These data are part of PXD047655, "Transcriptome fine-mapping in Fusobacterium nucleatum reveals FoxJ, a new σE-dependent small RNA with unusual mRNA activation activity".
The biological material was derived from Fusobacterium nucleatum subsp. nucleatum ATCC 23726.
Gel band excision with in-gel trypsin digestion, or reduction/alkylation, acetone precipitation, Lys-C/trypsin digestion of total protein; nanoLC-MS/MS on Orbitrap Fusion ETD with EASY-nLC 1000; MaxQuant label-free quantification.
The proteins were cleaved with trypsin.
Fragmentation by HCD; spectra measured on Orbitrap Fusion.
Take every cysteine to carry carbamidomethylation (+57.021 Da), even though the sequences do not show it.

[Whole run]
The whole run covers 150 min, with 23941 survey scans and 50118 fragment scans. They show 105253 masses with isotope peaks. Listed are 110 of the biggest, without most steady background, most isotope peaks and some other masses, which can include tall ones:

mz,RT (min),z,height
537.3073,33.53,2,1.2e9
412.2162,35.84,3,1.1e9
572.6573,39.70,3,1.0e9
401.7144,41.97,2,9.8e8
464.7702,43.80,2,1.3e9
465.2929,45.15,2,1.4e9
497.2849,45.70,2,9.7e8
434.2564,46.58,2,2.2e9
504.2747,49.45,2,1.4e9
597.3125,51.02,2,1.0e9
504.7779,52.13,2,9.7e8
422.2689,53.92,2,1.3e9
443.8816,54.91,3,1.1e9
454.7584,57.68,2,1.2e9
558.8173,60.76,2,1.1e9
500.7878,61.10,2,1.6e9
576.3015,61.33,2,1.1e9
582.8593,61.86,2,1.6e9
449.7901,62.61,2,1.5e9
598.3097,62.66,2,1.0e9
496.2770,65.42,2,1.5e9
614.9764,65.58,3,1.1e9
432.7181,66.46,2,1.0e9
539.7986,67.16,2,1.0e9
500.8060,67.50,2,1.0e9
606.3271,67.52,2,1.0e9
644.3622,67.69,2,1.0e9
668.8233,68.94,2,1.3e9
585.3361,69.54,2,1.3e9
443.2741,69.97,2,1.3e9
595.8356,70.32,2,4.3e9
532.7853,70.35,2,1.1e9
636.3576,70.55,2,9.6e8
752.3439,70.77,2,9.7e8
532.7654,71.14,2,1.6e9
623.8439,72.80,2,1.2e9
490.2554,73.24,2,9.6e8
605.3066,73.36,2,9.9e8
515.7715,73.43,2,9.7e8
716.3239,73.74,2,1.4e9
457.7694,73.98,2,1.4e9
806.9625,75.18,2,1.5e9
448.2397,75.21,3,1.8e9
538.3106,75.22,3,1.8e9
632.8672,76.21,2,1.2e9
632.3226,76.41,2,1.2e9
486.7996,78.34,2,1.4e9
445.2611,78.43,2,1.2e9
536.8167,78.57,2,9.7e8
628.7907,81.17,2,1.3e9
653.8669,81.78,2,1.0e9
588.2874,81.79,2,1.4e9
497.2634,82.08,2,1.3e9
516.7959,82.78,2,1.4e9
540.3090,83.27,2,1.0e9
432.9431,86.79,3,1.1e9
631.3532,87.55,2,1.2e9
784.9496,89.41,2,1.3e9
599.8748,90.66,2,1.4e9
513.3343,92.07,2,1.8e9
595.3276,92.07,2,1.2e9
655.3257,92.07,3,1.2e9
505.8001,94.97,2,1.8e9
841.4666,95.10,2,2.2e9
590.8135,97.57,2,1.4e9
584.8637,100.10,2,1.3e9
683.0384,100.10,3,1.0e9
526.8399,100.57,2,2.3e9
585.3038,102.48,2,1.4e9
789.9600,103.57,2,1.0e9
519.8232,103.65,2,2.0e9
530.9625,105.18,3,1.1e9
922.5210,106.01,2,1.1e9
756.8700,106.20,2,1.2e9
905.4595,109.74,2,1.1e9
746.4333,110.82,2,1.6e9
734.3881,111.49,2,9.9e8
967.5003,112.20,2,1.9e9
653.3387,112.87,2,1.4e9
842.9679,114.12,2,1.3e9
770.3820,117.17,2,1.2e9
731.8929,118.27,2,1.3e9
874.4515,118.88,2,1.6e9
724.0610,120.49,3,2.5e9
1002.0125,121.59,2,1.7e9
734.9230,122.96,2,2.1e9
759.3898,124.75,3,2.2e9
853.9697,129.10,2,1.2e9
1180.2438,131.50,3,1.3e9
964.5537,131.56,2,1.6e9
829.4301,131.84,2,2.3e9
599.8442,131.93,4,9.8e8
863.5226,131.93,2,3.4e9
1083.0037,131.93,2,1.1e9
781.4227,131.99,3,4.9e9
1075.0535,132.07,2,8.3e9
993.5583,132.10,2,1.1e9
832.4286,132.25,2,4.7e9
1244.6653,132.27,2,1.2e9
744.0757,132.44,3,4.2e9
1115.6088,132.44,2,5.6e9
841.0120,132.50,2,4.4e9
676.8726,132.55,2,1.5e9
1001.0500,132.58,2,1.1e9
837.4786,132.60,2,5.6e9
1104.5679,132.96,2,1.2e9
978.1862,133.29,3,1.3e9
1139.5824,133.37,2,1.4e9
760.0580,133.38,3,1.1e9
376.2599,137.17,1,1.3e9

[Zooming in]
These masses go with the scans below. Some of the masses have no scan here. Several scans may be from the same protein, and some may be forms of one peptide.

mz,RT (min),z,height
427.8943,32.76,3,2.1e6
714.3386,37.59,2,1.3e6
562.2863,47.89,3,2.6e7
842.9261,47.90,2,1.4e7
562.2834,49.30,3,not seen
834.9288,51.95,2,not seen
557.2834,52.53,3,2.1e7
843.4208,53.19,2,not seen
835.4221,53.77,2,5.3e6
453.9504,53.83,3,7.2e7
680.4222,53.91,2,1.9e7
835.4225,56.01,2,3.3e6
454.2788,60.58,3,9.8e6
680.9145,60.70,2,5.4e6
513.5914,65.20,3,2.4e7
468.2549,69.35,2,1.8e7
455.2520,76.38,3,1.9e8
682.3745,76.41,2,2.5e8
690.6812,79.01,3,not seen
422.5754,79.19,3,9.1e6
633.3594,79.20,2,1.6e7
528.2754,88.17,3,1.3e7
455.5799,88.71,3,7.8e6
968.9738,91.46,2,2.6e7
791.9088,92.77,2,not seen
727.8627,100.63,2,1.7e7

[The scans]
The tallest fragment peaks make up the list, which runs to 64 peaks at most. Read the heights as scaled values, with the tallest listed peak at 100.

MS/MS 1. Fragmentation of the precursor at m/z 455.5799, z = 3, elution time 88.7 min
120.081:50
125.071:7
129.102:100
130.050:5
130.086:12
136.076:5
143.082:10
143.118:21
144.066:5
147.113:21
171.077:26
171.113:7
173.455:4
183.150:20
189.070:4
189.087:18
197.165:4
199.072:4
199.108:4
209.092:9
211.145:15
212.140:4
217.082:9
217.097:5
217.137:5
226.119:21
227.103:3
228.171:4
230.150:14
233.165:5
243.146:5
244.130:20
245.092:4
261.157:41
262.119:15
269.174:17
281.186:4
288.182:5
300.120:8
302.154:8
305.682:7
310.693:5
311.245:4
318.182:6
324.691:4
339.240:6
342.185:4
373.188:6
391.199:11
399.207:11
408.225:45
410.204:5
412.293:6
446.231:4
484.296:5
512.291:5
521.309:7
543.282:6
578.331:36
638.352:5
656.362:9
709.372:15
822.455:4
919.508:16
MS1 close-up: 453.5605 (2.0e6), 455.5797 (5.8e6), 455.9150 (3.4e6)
Possible identities: {"N[+0.9840]TTKPLMGIFNK": "98%"}
Assigned peaks:
147.113 → y1
261.157 → y2
408.225 → y3
521.309 → y4
578.331 → y5
709.372 → y6
822.455 → y7
919.508 → y8
217.082 → b2
543.282 → b5
656.362 → b6
129.102 → y1-H2O
130.086 → y1-NH3
243.146 → y2-H2O
244.130 → y2-NH3
391.199 → y3-NH3
199.072 → b2-H2O
300.120 → b3-H2O
638.352 → b6-H2O
189.087 → a2
143.118 → int. GI-CO
171.113 → int. GI
183.150 → int. PL-CO
189.070 → int. MG
211.145 → int. PL
212.140 → int. TK-H2O
230.150 → int. TK
262.119 → int. FN
302.154 → int. LMG
318.182 → int. GIF
339.240 → int. KPL
342.185 → int. PLM
399.207 → int. PLMG
512.291 → int. PLMGI
120.081 → immonium F

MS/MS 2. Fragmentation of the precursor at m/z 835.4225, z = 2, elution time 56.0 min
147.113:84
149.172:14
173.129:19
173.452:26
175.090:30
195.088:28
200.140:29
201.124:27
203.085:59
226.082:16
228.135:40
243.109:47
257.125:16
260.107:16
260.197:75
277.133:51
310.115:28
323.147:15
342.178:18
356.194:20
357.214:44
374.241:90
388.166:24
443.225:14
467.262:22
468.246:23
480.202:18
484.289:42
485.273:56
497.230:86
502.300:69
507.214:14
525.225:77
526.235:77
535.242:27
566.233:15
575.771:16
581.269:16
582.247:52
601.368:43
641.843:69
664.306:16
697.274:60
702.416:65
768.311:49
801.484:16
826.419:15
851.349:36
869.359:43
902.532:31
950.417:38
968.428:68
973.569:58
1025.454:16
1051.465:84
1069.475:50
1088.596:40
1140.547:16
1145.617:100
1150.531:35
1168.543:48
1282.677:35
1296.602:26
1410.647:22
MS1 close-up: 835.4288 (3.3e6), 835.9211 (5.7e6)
Possible identities: {"MAGQHGN[+0.9840]ATVTVQNLK": "99%"}
Assigned peaks:
147.113 → y1
260.197 → y2
374.241 → y3
502.300 → y4
601.368 → y5
702.416 → y6
801.484 → y7
902.532 → y8
973.569 → y9
1088.596 → y10
1145.617 → y11
1282.677 → y12
641.843 → y12 2+
203.085 → b2
260.107 → b3
388.166 → b4
525.225 → b5
582.247 → b6
697.274 → b7
768.311 → b8
869.359 → b9
968.428 → b10
1069.475 → b11
535.242 → b11 2+
1168.543 → b12
1296.602 → b13
1410.647 → b14
357.214 → y3-NH3
484.289 → y4-H2O
485.273 → y4-NH3
507.214 → b5-H2O
851.349 → b9-H2O
950.417 → b10-H2O
1051.465 → b11-H2O
526.235 → b11-H2O 2+
1150.531 → b12-H2O
575.771 → b12-H2O 2+
175.090 → a2
497.230 → a5
1140.547 → a12
826.419 → p-H2O 2+
173.129 → int. TV-CO
195.088 → int. HG
200.140 → int. VQ-CO
201.124 → int. TV
228.135 → int. VQ
243.109 → int. QN
257.125 → int. AGQ
310.115 → int. HGN[+0.9840]
323.147 → int. GQH
342.178 → int. VQN
356.194 → int. QNL
443.225 → int. TVQN

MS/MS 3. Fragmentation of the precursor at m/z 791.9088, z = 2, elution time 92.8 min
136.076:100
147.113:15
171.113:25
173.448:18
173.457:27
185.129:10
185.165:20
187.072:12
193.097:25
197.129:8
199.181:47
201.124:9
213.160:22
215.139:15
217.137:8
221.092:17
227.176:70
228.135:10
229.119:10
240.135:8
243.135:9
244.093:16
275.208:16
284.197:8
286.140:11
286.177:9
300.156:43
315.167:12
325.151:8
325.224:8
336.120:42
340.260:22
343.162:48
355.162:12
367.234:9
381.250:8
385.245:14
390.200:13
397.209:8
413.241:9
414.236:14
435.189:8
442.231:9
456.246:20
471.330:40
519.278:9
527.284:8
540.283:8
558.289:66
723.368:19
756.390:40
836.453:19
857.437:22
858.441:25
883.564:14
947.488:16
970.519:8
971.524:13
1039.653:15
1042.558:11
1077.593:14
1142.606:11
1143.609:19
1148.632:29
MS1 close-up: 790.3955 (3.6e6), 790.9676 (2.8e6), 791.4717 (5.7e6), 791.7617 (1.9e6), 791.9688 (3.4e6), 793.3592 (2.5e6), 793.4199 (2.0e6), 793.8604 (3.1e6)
Possible identities: {"DGYVALQLGFDEKK": "99%"}
Assigned peaks:
147.113 → y1
275.208 → y2
519.278 → y4
723.368 → y6
836.453 → y7
1077.593 → y9
1148.632 → y10
336.120 → b3
435.189 → b4
947.488 → y8-NH3
284.197 → int. VAL
136.076 → immonium Y
Further peaks fit a co-eluting peptide: LILVTAITPTPAGEGK (2+), giving b2 227.176, b3 340.260, y4 390.200, y6 558.289, y8 756.390, y9 857.437, y10 970.519, y12 1142.606

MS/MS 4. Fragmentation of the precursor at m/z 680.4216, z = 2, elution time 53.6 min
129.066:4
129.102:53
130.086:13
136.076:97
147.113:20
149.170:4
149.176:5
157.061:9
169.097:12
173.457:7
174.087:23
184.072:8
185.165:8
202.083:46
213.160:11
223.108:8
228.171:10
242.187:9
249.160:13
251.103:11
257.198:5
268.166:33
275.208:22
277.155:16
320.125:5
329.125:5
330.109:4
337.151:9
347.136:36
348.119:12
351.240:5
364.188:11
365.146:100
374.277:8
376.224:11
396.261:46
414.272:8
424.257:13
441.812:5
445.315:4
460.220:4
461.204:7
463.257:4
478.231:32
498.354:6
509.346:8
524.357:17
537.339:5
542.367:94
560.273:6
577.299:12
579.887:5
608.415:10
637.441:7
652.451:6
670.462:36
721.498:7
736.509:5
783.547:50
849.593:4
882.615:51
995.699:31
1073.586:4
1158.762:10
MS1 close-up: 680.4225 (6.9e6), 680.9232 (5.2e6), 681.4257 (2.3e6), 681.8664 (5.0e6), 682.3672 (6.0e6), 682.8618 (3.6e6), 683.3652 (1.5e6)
Possible identities: {"NSYLVIKPAVKK": "99%"}
Assigned peaks:
147.113 → y1
275.208 → y2
374.277 → y3
445.315 → y4
542.367 → y5
670.462 → y6
783.547 → y7
882.615 → y8
441.812 → y8 2+
995.699 → y9
498.354 → y9 2+
1158.762 → y10
579.887 → y10 2+
202.083 → b2
365.146 → b3
478.231 → b4
577.299 → b5
129.102 → y1-H2O
130.086 → y1-NH3
257.198 → y2-H2O
184.072 → b2-H2O
347.136 → b3-H2O
348.119 → b3-NH3
460.220 → b4-H2O
461.204 → b4-NH3
560.273 → b5-NH3
174.087 → a2
337.151 → a3
169.097 → int. PA
185.165 → int. LV-CO
213.160 → int. LV
223.108 → int. SY-CO
228.171 → int. VK
242.187 → int. IK
249.160 → int. YL-CO
251.103 → int. SY
268.166 → int. PAV
277.155 → int. YL
364.188 → int. SYL
376.224 → int. YLV
396.261 → int. KPAV
463.257 → int. SYLV
136.076 → immonium Y

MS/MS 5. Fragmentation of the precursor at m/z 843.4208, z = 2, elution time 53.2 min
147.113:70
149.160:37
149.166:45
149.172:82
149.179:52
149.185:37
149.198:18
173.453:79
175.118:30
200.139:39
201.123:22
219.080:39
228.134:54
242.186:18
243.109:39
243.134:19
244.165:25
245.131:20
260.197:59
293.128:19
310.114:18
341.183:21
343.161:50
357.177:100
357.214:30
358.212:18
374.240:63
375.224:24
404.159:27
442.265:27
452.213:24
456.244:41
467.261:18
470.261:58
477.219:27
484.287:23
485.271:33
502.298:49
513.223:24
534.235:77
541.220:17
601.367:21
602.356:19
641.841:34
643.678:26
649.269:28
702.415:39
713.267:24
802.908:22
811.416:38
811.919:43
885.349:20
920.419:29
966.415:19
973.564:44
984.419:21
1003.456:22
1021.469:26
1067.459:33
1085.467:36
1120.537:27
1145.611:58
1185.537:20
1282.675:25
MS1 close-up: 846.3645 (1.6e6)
Against scan 2, the neutral mass is about 16.00 Da heavier. The peaks in common include scan 2's y3, y4, y5, y6, y9, y11, y12 and y12 2+. Moved by the same mass: that scan's b2 to 219.080, b4 to 404.159, b5 to 541.220, b7 to 713.267, b9 to 885.349.
Possible identities: {"M[+15.9949]AGQHGN[+0.9840]ATVTVQNLK": "98%"}
Assigned peaks:
147.113 → y1
260.197 → y2
374.240 → y3
502.298 → y4
601.367 → y5
702.415 → y6
973.564 → y9
1145.611 → y11
1282.675 → y12
641.841 → y12 2+
219.080 → b2
404.159 → b4
541.220 → b5
713.267 → b7
885.349 → b9
984.419 → b10
1085.467 → b11
242.186 → y2-H2O
357.214 → y3-NH3
484.287 → y4-H2O
485.271 → y4-NH3
477.219 → b5-CH4SO
649.269 → b7-CH4SO
920.419 → b10-CH4SO
966.415 → b10-H2O
1021.469 → b11-CH4SO
1067.459 → b11-H2O
534.235 → b11-H2O 2+
1120.537 → b12-CH4SO
513.223 → a5
811.416 → p-CH4SO 2+
310.114 → int. HGN[+0.9840]
811.919 → p-CH4SO 2+ isotope

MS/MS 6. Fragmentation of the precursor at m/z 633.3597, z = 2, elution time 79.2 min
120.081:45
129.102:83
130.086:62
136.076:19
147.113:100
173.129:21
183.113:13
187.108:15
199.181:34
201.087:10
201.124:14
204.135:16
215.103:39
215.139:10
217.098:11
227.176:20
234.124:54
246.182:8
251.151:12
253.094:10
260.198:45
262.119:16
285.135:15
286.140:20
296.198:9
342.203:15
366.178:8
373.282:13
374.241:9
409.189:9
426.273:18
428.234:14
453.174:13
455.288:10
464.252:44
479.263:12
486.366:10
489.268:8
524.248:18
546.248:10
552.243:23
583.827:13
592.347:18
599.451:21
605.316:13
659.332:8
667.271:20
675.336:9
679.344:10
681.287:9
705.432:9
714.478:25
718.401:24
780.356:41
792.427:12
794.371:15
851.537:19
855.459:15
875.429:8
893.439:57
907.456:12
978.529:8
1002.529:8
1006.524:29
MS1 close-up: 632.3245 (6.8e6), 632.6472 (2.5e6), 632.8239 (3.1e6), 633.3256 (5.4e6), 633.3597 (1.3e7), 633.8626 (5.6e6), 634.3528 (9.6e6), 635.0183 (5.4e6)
Possible identities: {"VDAEHN[+0.9840]LLLIK": "99%"}
Assigned peaks:
147.113 → y1
260.198 → y2
373.282 → y3
486.366 → y4
599.451 → y5
714.478 → y6
851.537 → y7
426.273 → y7 2+
583.827 → y10 2+
215.103 → b2
286.140 → b3
552.243 → b5
667.271 → b6
780.356 → b7
893.439 → b8
1006.524 → b9
129.102 → y1-H2O
130.086 → y1-NH3
875.429 → b8-H2O
187.108 → a2
524.248 → a5
978.529 → a9
199.181 → int. LL-CO
201.087 → int. AE
227.176 → int. LL
253.094 → int. HN[+0.9840]
342.203 → int. N[+0.9840]LL
366.178 → int. HN[+0.9840]L
453.174 → int. DAEH
455.288 → int. N[+0.9840]LLL
479.263 → int. HN[+0.9840]LL

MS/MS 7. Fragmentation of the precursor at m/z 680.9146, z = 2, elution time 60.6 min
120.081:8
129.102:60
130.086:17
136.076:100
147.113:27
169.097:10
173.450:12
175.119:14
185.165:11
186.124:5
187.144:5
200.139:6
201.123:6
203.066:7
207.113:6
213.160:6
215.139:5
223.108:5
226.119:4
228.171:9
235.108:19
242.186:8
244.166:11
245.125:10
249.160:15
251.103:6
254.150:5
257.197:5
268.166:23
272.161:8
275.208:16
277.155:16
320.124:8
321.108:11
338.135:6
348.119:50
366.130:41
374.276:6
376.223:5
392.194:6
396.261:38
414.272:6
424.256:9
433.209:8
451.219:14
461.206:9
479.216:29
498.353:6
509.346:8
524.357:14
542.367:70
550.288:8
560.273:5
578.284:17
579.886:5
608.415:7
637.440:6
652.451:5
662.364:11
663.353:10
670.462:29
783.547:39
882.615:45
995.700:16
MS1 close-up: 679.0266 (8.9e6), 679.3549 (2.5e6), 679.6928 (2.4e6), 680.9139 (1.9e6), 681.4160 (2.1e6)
Compared with scan 4, the neutral mass is about 0.99 Da heavier. The peaks in common include that scan's y3, y5, y6, y7, y8, y9, y9 2+ and y10 2+. Moved by the same mass: scan 4's b2 to 203.066, b3 to 366.130, b4 to 479.216, b5 to 578.284.
Possible identities: {"N[+0.9840]SYLVIKPAVKK": "99%"}
Assigned peaks:
147.113 → y1
275.208 → y2
374.276 → y3
542.367 → y5
670.462 → y6
783.547 → y7
882.615 → y8
995.700 → y9
498.353 → y9 2+
579.886 → y10 2+
203.066 → b2
366.130 → b3
479.216 → b4
578.284 → b5
129.102 → y1-H2O
130.086 → y1-NH3
257.197 → y2-H2O
348.119 → b3-H2O
461.206 → b4-H2O
560.273 → b5-H2O
338.135 → a3
451.219 → a4
550.288 → a5
169.097 → int. PA
185.165 → int. LV-CO
213.160 → int. LV
223.108 → int. SY-CO
228.171 → int. VK
242.186 → int. IK
249.160 → int. YL-CO
251.103 → int. SY
268.166 → int. PAV
277.155 → int. YL
376.223 → int. YLV
396.261 → int. KPAV
136.076 → immonium Y

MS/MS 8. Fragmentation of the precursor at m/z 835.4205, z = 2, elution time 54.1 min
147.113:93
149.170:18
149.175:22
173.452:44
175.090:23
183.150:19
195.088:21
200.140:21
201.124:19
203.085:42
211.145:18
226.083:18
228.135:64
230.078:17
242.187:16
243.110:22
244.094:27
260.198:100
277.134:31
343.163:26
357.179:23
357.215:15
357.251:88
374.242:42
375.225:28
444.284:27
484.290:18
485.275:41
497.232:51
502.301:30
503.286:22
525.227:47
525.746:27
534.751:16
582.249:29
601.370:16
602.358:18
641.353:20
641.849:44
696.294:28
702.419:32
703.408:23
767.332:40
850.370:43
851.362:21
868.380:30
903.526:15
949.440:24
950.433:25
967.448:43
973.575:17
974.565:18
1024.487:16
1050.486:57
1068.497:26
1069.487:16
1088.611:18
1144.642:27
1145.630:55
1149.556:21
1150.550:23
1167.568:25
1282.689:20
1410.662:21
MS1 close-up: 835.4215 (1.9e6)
The same precursor as scan 2, but 2 min earlier. A modification may sit on another residue here, which would move the fragments between the two sites. The peaks in common include scan 2's b6, b14, y1, y2, y10, y11, y12 and y12 2+.
Possible identities: {"MAGQHGNATVTVQN[+0.9840]LK": "95%"}
Assigned peaks:
147.113 → y1
260.198 → y2
375.225 → y3
503.286 → y4
602.358 → y5
703.408 → y6
903.526 → y8
974.565 → y9
1088.611 → y10
1145.630 → y11
1282.689 → y12
641.849 → y12 2+
203.085 → b2
525.227 → b5
582.249 → b6
696.294 → b7
767.332 → b8
868.380 → b9
967.448 → b10
1068.497 → b11
534.751 → b11 2+
1167.568 → b12
1410.662 → b14
242.187 → y2-H2O
357.215 → y3-H2O
485.275 → y4-H2O
850.370 → b9-H2O
851.362 → b9-NH3
949.440 → b10-H2O
950.433 → b10-NH3
1050.486 → b11-H2O
525.746 → b11-H2O 2+
1149.556 → b12-H2O
1150.550 → b12-NH3
175.090 → a2
497.232 → a5
195.088 → int. HG
200.140 → int. VQ-CO
201.124 → int. TV
228.135 → int. VQ
243.110 → int. GNA
244.094 → int. QN[+0.9840]
343.163 → int. VQN[+0.9840]
357.179 → int. QN[+0.9840]L

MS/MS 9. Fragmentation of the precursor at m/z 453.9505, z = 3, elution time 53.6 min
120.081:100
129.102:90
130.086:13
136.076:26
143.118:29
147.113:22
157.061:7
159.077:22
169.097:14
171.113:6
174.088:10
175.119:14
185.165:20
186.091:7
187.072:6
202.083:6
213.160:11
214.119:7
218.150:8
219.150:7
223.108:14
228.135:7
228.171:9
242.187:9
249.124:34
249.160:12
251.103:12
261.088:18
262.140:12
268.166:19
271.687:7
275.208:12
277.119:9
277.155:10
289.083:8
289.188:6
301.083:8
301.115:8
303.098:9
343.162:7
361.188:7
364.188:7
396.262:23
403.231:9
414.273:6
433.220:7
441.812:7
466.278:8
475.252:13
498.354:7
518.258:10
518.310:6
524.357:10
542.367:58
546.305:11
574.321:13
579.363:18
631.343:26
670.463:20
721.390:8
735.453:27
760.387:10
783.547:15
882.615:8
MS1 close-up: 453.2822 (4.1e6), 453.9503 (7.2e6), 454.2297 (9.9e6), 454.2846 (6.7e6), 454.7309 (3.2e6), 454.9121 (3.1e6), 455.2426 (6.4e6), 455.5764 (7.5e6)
The same neutral mass as scan 4, in a different charge state and at about the same time. Recurring here: that scan's y1, y2, y5, y6, y7, y8, y8 2+ and y9 2+.
Possible identities: {"NSYLVIKPAVKK": "99%"}
Assigned peaks:
147.113 → y1
275.208 → y2
542.367 → y5
271.687 → y5 2+
670.463 → y6
783.547 → y7
882.615 → y8
441.812 → y8 2+
498.354 → y9 2+
202.083 → b2
129.102 → y1-H2O
130.086 → y1-NH3
174.088 → a2
268.166 → int. PAV
364.188 → int. SYL
396.262 → int. KPAV
136.076 → immonium Y
Further peaks fit a co-eluting peptide: GIGVLYKR (2+), giving b2 171.113, y1 175.119, b3 228.135, y3 466.278, y4 579.363, y6 735.453

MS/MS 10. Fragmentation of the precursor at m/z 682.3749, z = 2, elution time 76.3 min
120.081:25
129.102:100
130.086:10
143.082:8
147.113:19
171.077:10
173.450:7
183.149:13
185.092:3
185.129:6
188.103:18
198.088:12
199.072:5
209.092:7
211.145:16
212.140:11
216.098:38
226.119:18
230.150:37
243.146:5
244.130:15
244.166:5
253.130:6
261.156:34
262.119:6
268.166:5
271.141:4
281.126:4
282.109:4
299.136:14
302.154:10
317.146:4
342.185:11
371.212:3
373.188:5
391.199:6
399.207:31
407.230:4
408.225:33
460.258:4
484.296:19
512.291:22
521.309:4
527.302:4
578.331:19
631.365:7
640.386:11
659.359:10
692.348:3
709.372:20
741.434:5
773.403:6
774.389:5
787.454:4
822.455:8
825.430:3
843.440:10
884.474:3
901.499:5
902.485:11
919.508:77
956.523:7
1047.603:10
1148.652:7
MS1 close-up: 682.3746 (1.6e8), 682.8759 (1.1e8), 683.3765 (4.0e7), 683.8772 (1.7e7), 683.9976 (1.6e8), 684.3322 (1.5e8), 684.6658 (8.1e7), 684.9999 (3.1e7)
Compared with scan 1, the neutral mass is about 0.98 Da lighter. Recurring here: scan 1's y1, y2, y3, y4, y5, y6, y7 and y8. Moved by the same mass: that scan's b2 to 216.098.
Possible identities: {"NTTKPLMGIFNK": "99%"}
Assigned peaks:
147.113 → y1
261.156 → y2
408.225 → y3
521.309 → y4
578.331 → y5
709.372 → y6
822.455 → y7
919.508 → y8
460.258 → y8 2+
1047.603 → y9
1148.652 → y10
216.098 → b2
317.146 → b3
843.440 → b8
956.523 → b9
129.102 → y1-H2O
130.086 → y1-NH3
243.146 → y2-H2O
244.130 → y2-NH3
391.199 → y3-NH3
692.348 → y6-NH3
902.485 → y8-NH3
198.088 → b2-H2O
199.072 → b2-NH3
299.136 → b3-H2O
825.430 → b8-H2O
188.103 → a2
183.149 → int. PL-CO
211.145 → int. PL
212.140 → int. TK-H2O
230.150 → int. TK
262.119 → int. FN
302.154 → int. LMG
342.185 → int. PLM
399.207 → int. PLMG
512.291 → int. PLMGI
659.359 → int. PLMGIF
120.081 → immonium F

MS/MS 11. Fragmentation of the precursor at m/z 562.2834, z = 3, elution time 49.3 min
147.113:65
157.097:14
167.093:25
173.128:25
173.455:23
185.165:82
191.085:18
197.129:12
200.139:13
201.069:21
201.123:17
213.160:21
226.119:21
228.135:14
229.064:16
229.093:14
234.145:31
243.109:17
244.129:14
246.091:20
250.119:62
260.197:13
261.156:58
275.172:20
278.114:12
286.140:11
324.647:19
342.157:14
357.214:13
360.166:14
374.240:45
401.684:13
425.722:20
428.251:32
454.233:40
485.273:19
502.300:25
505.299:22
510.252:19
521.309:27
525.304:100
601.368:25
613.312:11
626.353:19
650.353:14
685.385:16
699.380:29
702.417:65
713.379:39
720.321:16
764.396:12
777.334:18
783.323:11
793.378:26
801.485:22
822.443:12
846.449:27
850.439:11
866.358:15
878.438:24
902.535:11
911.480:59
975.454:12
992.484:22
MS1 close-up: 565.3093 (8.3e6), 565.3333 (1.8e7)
Compared with scan 5, this peptide measures about 1.00 Da lighter. Recurring here: scan 5's y1, y2, y3, y4, y5 and y6.
Possible identities: {"M[+15.9949]AGQHGNATVTVQNLK": "90%"}
Assigned peaks:
147.113 → y1
260.197 → y2
374.240 → y3
502.300 → y4
601.368 → y5
702.417 → y6
801.485 → y7
902.535 → y8
783.323 → b8
357.214 → y3-NH3
485.273 → y4-NH3
685.385 → y6-NH3
201.069 → b2-H2O
866.358 → b9-H2O
191.085 → a2
243.109 → int. GNA
428.251 → int. VTVQ
Further peaks fit a co-eluting peptide: MNNNEFINK (2+), giving b2 246.091, y2 261.156, y4 521.309, y5 650.353, y6 764.396, y7 878.438, y8 992.484

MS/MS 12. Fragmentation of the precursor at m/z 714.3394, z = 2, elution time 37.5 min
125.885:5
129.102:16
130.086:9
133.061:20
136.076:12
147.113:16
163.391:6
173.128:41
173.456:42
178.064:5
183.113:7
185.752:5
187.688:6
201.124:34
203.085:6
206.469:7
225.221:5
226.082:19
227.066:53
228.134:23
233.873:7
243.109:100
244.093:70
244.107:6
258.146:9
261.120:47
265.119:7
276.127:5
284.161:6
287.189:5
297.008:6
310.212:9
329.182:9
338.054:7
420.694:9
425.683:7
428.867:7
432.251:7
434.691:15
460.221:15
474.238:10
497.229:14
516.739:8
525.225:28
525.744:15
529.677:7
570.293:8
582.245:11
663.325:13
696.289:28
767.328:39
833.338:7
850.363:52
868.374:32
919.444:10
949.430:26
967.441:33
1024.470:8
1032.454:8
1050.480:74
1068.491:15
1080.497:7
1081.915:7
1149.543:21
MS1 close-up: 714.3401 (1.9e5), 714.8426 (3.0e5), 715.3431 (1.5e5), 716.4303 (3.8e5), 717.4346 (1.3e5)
Against scan 8, this peptide measures about 242.16 Da lighter. Shared peaks include scan 8's b2, b5, b6, b7, b8, b9, b10 and b11. Moved by the same mass: scan 8's y3 to 133.061 (y1 here), y4 to 261.120 (y2 here).
Possible identities: {"MAGQHGNATVTVQN": "99%"}
Assigned peaks:
133.061 → y1
261.120 → y2
203.085 → b2
525.225 → b5
582.245 → b6
696.289 → b7
767.328 → b8
868.374 → b9
434.691 → b9 2+
967.441 → b10
1068.491 → b11
243.109 → y2-H2O
244.093 → y2-NH3
850.363 → b9-H2O
425.683 → b9-H2O 2+
949.430 → b10-H2O
1050.480 → b11-H2O
525.744 → b11-H2O 2+
1149.543 → b12-H2O
497.229 → a5
173.128 → int. TV-CO
183.113 → int. TV-H2O
201.124 → int. TV
228.134 → int. VQ
329.182 → int. TVQ

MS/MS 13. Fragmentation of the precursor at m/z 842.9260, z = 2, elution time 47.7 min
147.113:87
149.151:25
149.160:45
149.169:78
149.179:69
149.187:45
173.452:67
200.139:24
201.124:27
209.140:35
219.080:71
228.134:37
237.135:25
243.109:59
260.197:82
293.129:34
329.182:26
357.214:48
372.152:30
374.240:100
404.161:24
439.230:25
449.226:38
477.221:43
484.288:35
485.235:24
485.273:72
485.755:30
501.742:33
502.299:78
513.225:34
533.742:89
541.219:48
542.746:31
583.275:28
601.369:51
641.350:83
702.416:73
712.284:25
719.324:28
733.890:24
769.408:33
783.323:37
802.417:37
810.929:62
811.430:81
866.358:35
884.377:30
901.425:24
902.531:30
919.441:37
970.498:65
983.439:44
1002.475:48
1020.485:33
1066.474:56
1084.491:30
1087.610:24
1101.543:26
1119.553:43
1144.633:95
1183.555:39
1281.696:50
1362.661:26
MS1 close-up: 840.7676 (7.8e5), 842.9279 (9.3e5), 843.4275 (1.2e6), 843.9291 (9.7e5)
The same neutral mass as scan 11, at another charge, but 2 min earlier. The peaks in common include scan 11's b8, y1, y2, y3, y4, y5, y6 and y8.
Possible identities: {"M[+15.9949]AGQHGNATVTVQNLK": "99%"}
Assigned peaks:
147.113 → y1
260.197 → y2
374.240 → y3
502.299 → y4
601.369 → y5
702.416 → y6
902.531 → y8
1087.610 → y10
1144.633 → y11
1281.696 → y12
641.350 → y12 2+
733.890 → y14 2+
769.408 → y15 2+
219.080 → b2
404.161 → b4
541.219 → b5
712.284 → b7
783.323 → b8
884.377 → b9
983.439 → b10
1084.491 → b11
542.746 → b11 2+
1183.555 → b12
357.214 → y3-NH3
484.288 → y4-H2O
485.273 → y4-NH3
477.221 → b5-CH4SO
719.324 → b8-CH4SO
866.358 → b9-H2O
919.441 → b10-CH4SO
1020.485 → b11-CH4SO
1066.474 → b11-H2O
533.742 → b11-H2O 2+
1119.553 → b12-CH4SO
583.275 → b12-H2O 2+
513.225 → a5
810.929 → p-CH4SO 2+
200.139 → int. VQ-CO
201.124 → int. TV
228.134 → int. VQ
243.109 → int. QN
329.182 → int. TVQ
811.430 → p-CH4SO 2+ isotope

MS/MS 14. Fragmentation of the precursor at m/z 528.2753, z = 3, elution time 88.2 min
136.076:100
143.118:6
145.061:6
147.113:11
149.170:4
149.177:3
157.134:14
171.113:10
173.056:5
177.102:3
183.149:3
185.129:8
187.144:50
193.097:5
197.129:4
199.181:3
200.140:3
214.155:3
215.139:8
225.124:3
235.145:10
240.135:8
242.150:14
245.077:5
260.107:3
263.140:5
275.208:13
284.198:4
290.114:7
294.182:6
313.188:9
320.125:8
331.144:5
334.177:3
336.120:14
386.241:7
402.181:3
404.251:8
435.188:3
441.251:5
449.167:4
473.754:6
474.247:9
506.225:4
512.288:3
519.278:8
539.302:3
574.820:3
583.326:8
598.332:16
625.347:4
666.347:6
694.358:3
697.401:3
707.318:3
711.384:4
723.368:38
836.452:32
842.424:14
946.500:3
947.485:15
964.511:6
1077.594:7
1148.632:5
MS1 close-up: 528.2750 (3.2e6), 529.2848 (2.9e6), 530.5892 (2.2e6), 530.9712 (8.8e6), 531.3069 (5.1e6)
The same neutral mass as scan 3, in a different charge state, but 5 min earlier. The peaks in common include that scan's b4, y1, y2, y4, y6, y7, y9 and y10.
Possible identities: {"DGYVALQLGFDEKK": "99%"}
Assigned peaks:
147.113 → y1
275.208 → y2
404.251 → y3
519.278 → y4
666.347 → y5
723.368 → y6
836.452 → y7
964.511 → y8
1077.594 → y9
539.302 → y9 2+
1148.632 → y10
574.820 → y10 2+
173.056 → b2
336.120 → b3
435.188 → b4
506.225 → b5
386.241 → y3-H2O
946.500 → y8-H2O
947.485 → y8-NH3
473.754 → y8-H2O 2+
474.247 → y8-NH3 2+
145.061 → a2
143.118 → int. VA-CO
157.134 → int. AL-CO
171.113 → int. VA
185.129 → int. AL
214.155 → int. LQ-CO
235.145 → int. YV-CO
242.150 → int. LQ
245.077 → int. DE
263.140 → int. YV
284.198 → int. VAL
313.188 → int. ALQ
320.125 → int. GFD
334.177 → int. YVA
449.167 → int. GFDE
136.076 → immonium Y

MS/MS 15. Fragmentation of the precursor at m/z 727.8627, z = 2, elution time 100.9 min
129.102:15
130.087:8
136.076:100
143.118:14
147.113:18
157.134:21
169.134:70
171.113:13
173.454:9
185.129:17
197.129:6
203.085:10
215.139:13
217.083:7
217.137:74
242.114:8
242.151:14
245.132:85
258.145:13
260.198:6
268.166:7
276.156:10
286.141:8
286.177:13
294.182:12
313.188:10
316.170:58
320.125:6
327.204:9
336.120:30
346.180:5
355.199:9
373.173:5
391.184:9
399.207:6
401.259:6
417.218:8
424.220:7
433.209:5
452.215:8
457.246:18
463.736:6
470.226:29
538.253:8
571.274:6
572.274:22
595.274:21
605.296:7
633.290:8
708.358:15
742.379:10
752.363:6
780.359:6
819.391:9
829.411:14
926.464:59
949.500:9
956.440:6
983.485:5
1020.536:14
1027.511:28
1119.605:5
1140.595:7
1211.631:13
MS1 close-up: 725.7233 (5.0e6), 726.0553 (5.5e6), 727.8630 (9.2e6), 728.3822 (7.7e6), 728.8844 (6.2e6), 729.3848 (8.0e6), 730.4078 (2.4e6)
Against scan 3, the neutral mass is about 128.09 Da lighter. Shared peaks include that scan's b3 and y1. Moved by the same mass: scan 3's y4 to 391.184 (y3 here), y6 to 595.274 (y5 here), y7 to 708.358 (y6 here), y9 to 949.500 (y8 here), y10 to 1020.536 (y9 here).
Possible identities: {"DGYVALQLGFDEK": "99%"}
Assigned peaks:
147.113 → y1
276.156 → y2
391.184 → y3
538.253 → y4
595.274 → y5
708.358 → y6
949.500 → y8
1020.536 → y9
1119.605 → y10
336.120 → b3
129.102 → y1-H2O
130.087 → y1-NH3
258.145 → y2-H2O
373.173 → y3-H2O
819.391 → y7-NH3
313.188 → int. ALQ
320.125 → int. GFD
433.209 → int. LGFD
136.076 → immonium Y
Further peaks fit a co-eluting peptide: LMAITPSGIDYFK (2+), giving b2 245.132, y2 294.182, b3 316.170, y3 457.246, y4 572.274, y6 742.379, y7 829.411, y8 926.464, y9 1027.511, y10 1140.595, y11 1211.631

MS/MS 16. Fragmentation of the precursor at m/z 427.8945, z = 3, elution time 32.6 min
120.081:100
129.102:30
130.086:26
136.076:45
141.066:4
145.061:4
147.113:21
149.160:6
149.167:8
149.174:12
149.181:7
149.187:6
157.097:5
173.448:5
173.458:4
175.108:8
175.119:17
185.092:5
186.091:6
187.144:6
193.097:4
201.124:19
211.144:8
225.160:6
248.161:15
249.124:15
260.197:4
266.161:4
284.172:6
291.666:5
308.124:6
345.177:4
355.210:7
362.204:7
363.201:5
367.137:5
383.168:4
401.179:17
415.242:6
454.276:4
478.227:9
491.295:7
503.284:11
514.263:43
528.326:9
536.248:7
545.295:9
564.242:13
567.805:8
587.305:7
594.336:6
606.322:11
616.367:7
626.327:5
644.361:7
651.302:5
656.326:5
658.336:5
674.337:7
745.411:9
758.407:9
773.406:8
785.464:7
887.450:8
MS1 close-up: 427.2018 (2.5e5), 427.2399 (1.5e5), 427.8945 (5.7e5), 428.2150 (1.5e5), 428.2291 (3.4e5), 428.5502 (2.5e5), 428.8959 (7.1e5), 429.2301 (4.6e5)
Possible identities: none found

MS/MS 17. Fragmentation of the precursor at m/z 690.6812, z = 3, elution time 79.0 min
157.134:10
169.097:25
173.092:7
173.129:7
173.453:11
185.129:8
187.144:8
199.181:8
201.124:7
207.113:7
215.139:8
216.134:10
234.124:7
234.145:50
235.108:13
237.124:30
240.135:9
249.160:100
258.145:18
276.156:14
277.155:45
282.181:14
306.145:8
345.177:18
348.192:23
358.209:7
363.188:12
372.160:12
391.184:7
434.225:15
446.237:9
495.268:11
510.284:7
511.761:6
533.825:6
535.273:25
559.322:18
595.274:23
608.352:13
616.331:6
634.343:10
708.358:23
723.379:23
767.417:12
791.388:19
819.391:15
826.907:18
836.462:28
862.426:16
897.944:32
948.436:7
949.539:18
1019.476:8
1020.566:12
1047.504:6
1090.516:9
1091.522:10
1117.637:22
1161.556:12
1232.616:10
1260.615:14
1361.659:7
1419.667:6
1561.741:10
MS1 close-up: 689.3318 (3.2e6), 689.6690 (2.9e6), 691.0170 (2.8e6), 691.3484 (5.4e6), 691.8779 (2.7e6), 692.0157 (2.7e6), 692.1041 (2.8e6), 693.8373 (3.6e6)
Compared with scan 15, this peptide measures about 615.31 Da heavier. The peaks in common include scan 15's y2, y3, y5 and y6.
Possible identities: {"KTEEKDGYVALQLGFDEK": "90%"}
Assigned peaks:
276.156 → y2
391.184 → y3
595.274 → y5
708.358 → y6
616.331 → b5
897.944 → b16 2+
258.145 → y2-H2O
819.391 → y7-NH3

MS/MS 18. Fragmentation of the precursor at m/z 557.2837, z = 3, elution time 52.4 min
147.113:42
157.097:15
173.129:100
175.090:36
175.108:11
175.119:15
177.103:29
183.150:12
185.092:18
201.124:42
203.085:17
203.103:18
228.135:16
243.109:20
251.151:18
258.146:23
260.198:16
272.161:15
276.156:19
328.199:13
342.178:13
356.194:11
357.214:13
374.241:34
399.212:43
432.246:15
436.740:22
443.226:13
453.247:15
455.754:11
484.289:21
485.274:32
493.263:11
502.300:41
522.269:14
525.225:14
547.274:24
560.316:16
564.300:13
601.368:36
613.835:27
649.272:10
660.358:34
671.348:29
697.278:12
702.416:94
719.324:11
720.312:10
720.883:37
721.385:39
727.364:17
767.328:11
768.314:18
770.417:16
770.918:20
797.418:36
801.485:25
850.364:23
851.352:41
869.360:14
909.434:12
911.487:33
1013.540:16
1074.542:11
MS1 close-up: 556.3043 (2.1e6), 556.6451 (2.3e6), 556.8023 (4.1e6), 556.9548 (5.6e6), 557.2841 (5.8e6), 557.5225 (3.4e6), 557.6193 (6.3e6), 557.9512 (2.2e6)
Same neutral mass as scan 2, at another charge, but 4 min earlier. The peaks in common include scan 2's b9, y1, y2, y3, y4, y5, y6 and y7.
Possible identities: {"MAGQHGN[+0.9840]ATVTVQNLK": "95%"}
Assigned peaks:
147.113 → y1
260.198 → y2
374.241 → y3
502.300 → y4
601.368 → y5
702.416 → y6
801.485 → y7
203.085 → b2
525.225 → b5
697.278 → b7
768.314 → b8
869.360 → b9
357.214 → y3-NH3
484.289 → y4-H2O
485.274 → y4-NH3
851.352 → b9-H2O
175.090 → a2
272.161 → int. ATV
342.178 → int. VQN
356.194 → int. QNL
443.226 → int. TVQN

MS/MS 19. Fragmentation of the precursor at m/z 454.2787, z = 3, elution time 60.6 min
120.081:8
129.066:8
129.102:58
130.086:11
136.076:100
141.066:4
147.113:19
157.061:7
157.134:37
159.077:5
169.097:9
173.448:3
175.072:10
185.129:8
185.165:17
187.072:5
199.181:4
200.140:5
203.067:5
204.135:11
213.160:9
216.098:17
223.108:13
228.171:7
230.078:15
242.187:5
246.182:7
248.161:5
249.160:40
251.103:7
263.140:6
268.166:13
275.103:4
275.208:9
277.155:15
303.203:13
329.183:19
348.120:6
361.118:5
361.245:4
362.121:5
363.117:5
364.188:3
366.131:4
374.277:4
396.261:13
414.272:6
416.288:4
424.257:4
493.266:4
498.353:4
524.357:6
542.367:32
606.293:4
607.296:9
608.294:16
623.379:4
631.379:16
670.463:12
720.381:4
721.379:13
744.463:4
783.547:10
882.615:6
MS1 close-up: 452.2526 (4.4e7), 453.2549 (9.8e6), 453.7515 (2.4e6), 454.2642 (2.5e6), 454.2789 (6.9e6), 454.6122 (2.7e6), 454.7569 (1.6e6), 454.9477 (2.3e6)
Same neutral mass as scan 7, at another charge and at about the same time. Recurring here: that scan's y1, y2, y3, y5, y6, y7, y8 and y9 2+.
Possible identities: {"N[+0.9840]SYLVIKPAVKK": "98%"}
Assigned peaks:
147.113 → y1
275.208 → y2
374.277 → y3
542.367 → y5
670.463 → y6
783.547 → y7
882.615 → y8
498.353 → y9 2+
203.067 → b2
366.131 → b3
129.102 → y1-H2O
130.086 → y1-NH3
348.120 → b3-H2O
175.072 → a2
268.166 → int. PAV
364.188 → int. SYL
396.261 → int. KPAV
136.076 → immonium Y

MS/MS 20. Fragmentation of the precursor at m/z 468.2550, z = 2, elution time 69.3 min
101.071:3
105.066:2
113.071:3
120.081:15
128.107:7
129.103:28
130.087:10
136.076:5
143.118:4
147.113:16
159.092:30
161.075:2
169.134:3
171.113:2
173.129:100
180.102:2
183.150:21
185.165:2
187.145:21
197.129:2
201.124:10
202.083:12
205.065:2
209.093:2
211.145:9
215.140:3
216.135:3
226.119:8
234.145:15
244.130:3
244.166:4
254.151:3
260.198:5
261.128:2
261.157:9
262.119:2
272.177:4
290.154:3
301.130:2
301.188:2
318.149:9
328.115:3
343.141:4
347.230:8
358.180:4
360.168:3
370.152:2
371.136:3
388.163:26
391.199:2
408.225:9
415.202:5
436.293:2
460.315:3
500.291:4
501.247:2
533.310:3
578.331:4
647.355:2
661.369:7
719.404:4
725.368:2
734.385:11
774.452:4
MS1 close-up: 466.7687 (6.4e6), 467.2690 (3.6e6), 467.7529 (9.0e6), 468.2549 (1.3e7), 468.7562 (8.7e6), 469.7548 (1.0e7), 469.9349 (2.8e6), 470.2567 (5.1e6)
Compared with scan 10, this peptide measures about 428.24 Da lighter. Recurring here: that scan's y1, y2, y3 and y5. Moved by the same mass: scan 10's b8 to 415.202 (b4 here).
Possible identities: {"PLM[+15.9949]GIFNK": "99%"}
Assigned peaks:
147.113 → y1
261.157 → y2
408.225 → y3
578.331 → y5
725.368 → y6
211.145 → b2
358.180 → b3
415.202 → b4
129.103 → y1-H2O
130.087 → y1-NH3
244.130 → y2-NH3
391.199 → y3-NH3
661.369 → y6-CH4SO
774.452 → y7-CH4SO
183.150 → a2
318.149 → int. LM[+15.9949]G
120.081 → immonium F

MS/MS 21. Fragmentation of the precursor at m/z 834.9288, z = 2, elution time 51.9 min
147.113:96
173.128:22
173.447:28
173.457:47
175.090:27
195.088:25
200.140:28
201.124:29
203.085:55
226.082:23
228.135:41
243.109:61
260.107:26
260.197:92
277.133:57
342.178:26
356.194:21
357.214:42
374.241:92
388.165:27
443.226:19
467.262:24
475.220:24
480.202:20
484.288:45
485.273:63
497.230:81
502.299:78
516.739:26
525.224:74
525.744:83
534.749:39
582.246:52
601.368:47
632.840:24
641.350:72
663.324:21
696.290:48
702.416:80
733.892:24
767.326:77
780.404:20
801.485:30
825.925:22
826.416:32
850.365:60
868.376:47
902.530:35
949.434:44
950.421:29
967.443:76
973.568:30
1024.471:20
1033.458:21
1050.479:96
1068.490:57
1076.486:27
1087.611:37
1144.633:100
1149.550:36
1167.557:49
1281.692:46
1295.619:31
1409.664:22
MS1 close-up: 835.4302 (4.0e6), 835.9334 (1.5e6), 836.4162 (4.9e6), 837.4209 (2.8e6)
Against scan 8, the neutral mass is about 0.98 Da lighter. Recurring here: that scan's b8, b9, b10, b11, b11 2+, b12, y1 and y2. Shifted by that mass: that scan's b14 to 1409.664, y3 to 374.241, y4 to 502.299, y5 to 601.368, y6 to 702.416.
Possible identities: {"MAGQHGNATVTVQNLK": "99%"}
Assigned peaks:
147.113 → y1
260.197 → y2
374.241 → y3
502.299 → y4
601.368 → y5
702.416 → y6
801.485 → y7
902.530 → y8
973.568 → y9
1087.611 → y10
1144.633 → y11
1281.692 → y12
641.350 → y12 2+
733.892 → y14 2+
203.085 → b2
260.107 → b3
388.165 → b4
525.224 → b5
582.246 → b6
696.290 → b7
767.326 → b8
868.376 → b9
967.443 → b10
1068.490 → b11
534.749 → b11 2+
1167.557 → b12
1295.619 → b13
1409.664 → b14
357.214 → y3-NH3
484.288 → y4-H2O
485.273 → y4-NH3
632.840 → y12-NH3 2+
850.365 → b9-H2O
949.434 → b10-H2O
950.421 → b10-NH3
475.220 → b10-H2O 2+
1050.479 → b11-H2O
525.744 → b11-H2O 2+
1149.550 → b12-H2O
175.090 → a2
497.230 → a5
825.925 → p-H2O 2+
826.416 → p-NH3 2+
173.128 → int. TV-CO
195.088 → int. HG
200.140 → int. VQ-CO
201.124 → int. TV
228.135 → int. VQ
243.109 → int. QN
342.178 → int. VQN
356.194 → int. QNL
443.226 → int. TVQN

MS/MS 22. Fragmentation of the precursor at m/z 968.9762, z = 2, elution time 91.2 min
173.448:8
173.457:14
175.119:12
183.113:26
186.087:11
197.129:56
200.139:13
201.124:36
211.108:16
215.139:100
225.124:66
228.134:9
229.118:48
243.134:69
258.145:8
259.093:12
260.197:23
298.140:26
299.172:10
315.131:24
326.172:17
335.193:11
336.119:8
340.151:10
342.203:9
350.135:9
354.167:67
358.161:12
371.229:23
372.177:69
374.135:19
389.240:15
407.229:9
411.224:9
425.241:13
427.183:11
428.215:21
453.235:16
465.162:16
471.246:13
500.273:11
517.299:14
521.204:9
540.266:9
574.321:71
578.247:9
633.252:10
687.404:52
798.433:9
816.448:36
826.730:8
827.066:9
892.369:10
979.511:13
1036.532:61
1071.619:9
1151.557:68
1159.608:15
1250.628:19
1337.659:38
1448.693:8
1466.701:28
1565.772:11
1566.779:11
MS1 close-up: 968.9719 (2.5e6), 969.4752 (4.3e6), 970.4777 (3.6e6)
Possible identities: {"ELEVESVDGYELGQEIK": "99%"}
Assigned peaks:
260.197 → y2
389.240 → y3
517.299 → y4
574.321 → y5
687.404 → y6
816.448 → y7
979.511 → y8
1036.532 → y9
1151.557 → y10
1250.628 → y11
1337.659 → y12
1466.701 → y13
1565.772 → y14
243.134 → b2
372.177 → b3
471.246 → b4
371.229 → y3-H2O
500.273 → y4-NH3
798.433 → y7-H2O
1448.693 → y13-H2O
225.124 → b2-H2O
354.167 → b3-H2O
453.235 → b4-H2O
215.139 → a2
186.087 → int. GQ
201.124 → int. EV-CO
211.108 → int. EV-H2O
229.118 → int. EV
299.172 → int. LGQ
315.131 → int. GQE
336.119 → int. DGY
340.151 → int. EVE-H2O
342.203 → int. LEV
350.135 → int. GYE
358.161 → int. EVE
428.215 → int. ELGQ
465.162 → int. DGYE
1566.779 → y14 isotope

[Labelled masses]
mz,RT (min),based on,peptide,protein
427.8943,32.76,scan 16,unknown,-
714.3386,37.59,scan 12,MAGQHGNATVTVQN,rplC
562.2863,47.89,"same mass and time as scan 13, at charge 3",M[+15.9949]AGQHGNATVTVQNLK,rplC
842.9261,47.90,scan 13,M[+15.9949]AGQHGNATVTVQNLK,rplC
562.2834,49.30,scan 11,M[+15.9949]AGQHGNATVTVQNLK,rplC
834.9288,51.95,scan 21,MAGQHGNATVTVQNLK,rplC
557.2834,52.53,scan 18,MAGQHGN[+0.9840]ATVTVQNLK,rplC
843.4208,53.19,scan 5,M[+15.9949]AGQHGN[+0.9840]ATVTVQNLK,rplC
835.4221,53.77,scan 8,MAGQHGNATVTVQN[+0.9840]LK,rplC
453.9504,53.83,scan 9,NSYLVIKPAVKK,rplC
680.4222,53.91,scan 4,NSYLVIKPAVKK,rplC
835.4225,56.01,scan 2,MAGQHGN[+0.9840]ATVTVQNLK,rplC
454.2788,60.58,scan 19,N[+0.9840]SYLVIKPAVKK,rplC
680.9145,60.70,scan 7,N[+0.9840]SYLVIKPAVKK,rplC
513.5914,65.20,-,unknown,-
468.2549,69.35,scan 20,PLM[+15.9949]GIFNK,rplC
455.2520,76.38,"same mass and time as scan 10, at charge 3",NTTKPLMGIFNK,rplC
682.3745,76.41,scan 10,NTTKPLMGIFNK,rplC
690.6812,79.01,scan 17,KTEEKDGYVALQLGFDEK,rplC
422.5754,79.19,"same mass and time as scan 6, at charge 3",VDAEHN[+0.9840]LLLIK,rplC
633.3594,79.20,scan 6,VDAEHN[+0.9840]LLLIK,rplC
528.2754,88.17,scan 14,DGYVALQLGFDEKK,rplC
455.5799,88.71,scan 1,N[+0.9840]TTKPLMGIFNK,rplC
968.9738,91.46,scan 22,ELEVESVDGYELGQEIK,rplC
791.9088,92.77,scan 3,DGYVALQLGFDEKK,rplC
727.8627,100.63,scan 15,DGYVALQLGFDEK,rplC

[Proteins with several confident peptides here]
- Scans 1, 2, 3, 4, 5, 6, 7, 8, 9, 10, 11, 12, 13, 14, 15, 17, 18, 19, 20, 21 and 22: 10 peptides of Large ribosomal subunit protein uL3 (rplC, Q8RIF5). These scans cover residues 37-55, 58-69, 80-96, 160-175, 179-189 and 197-208 of its 211 residues.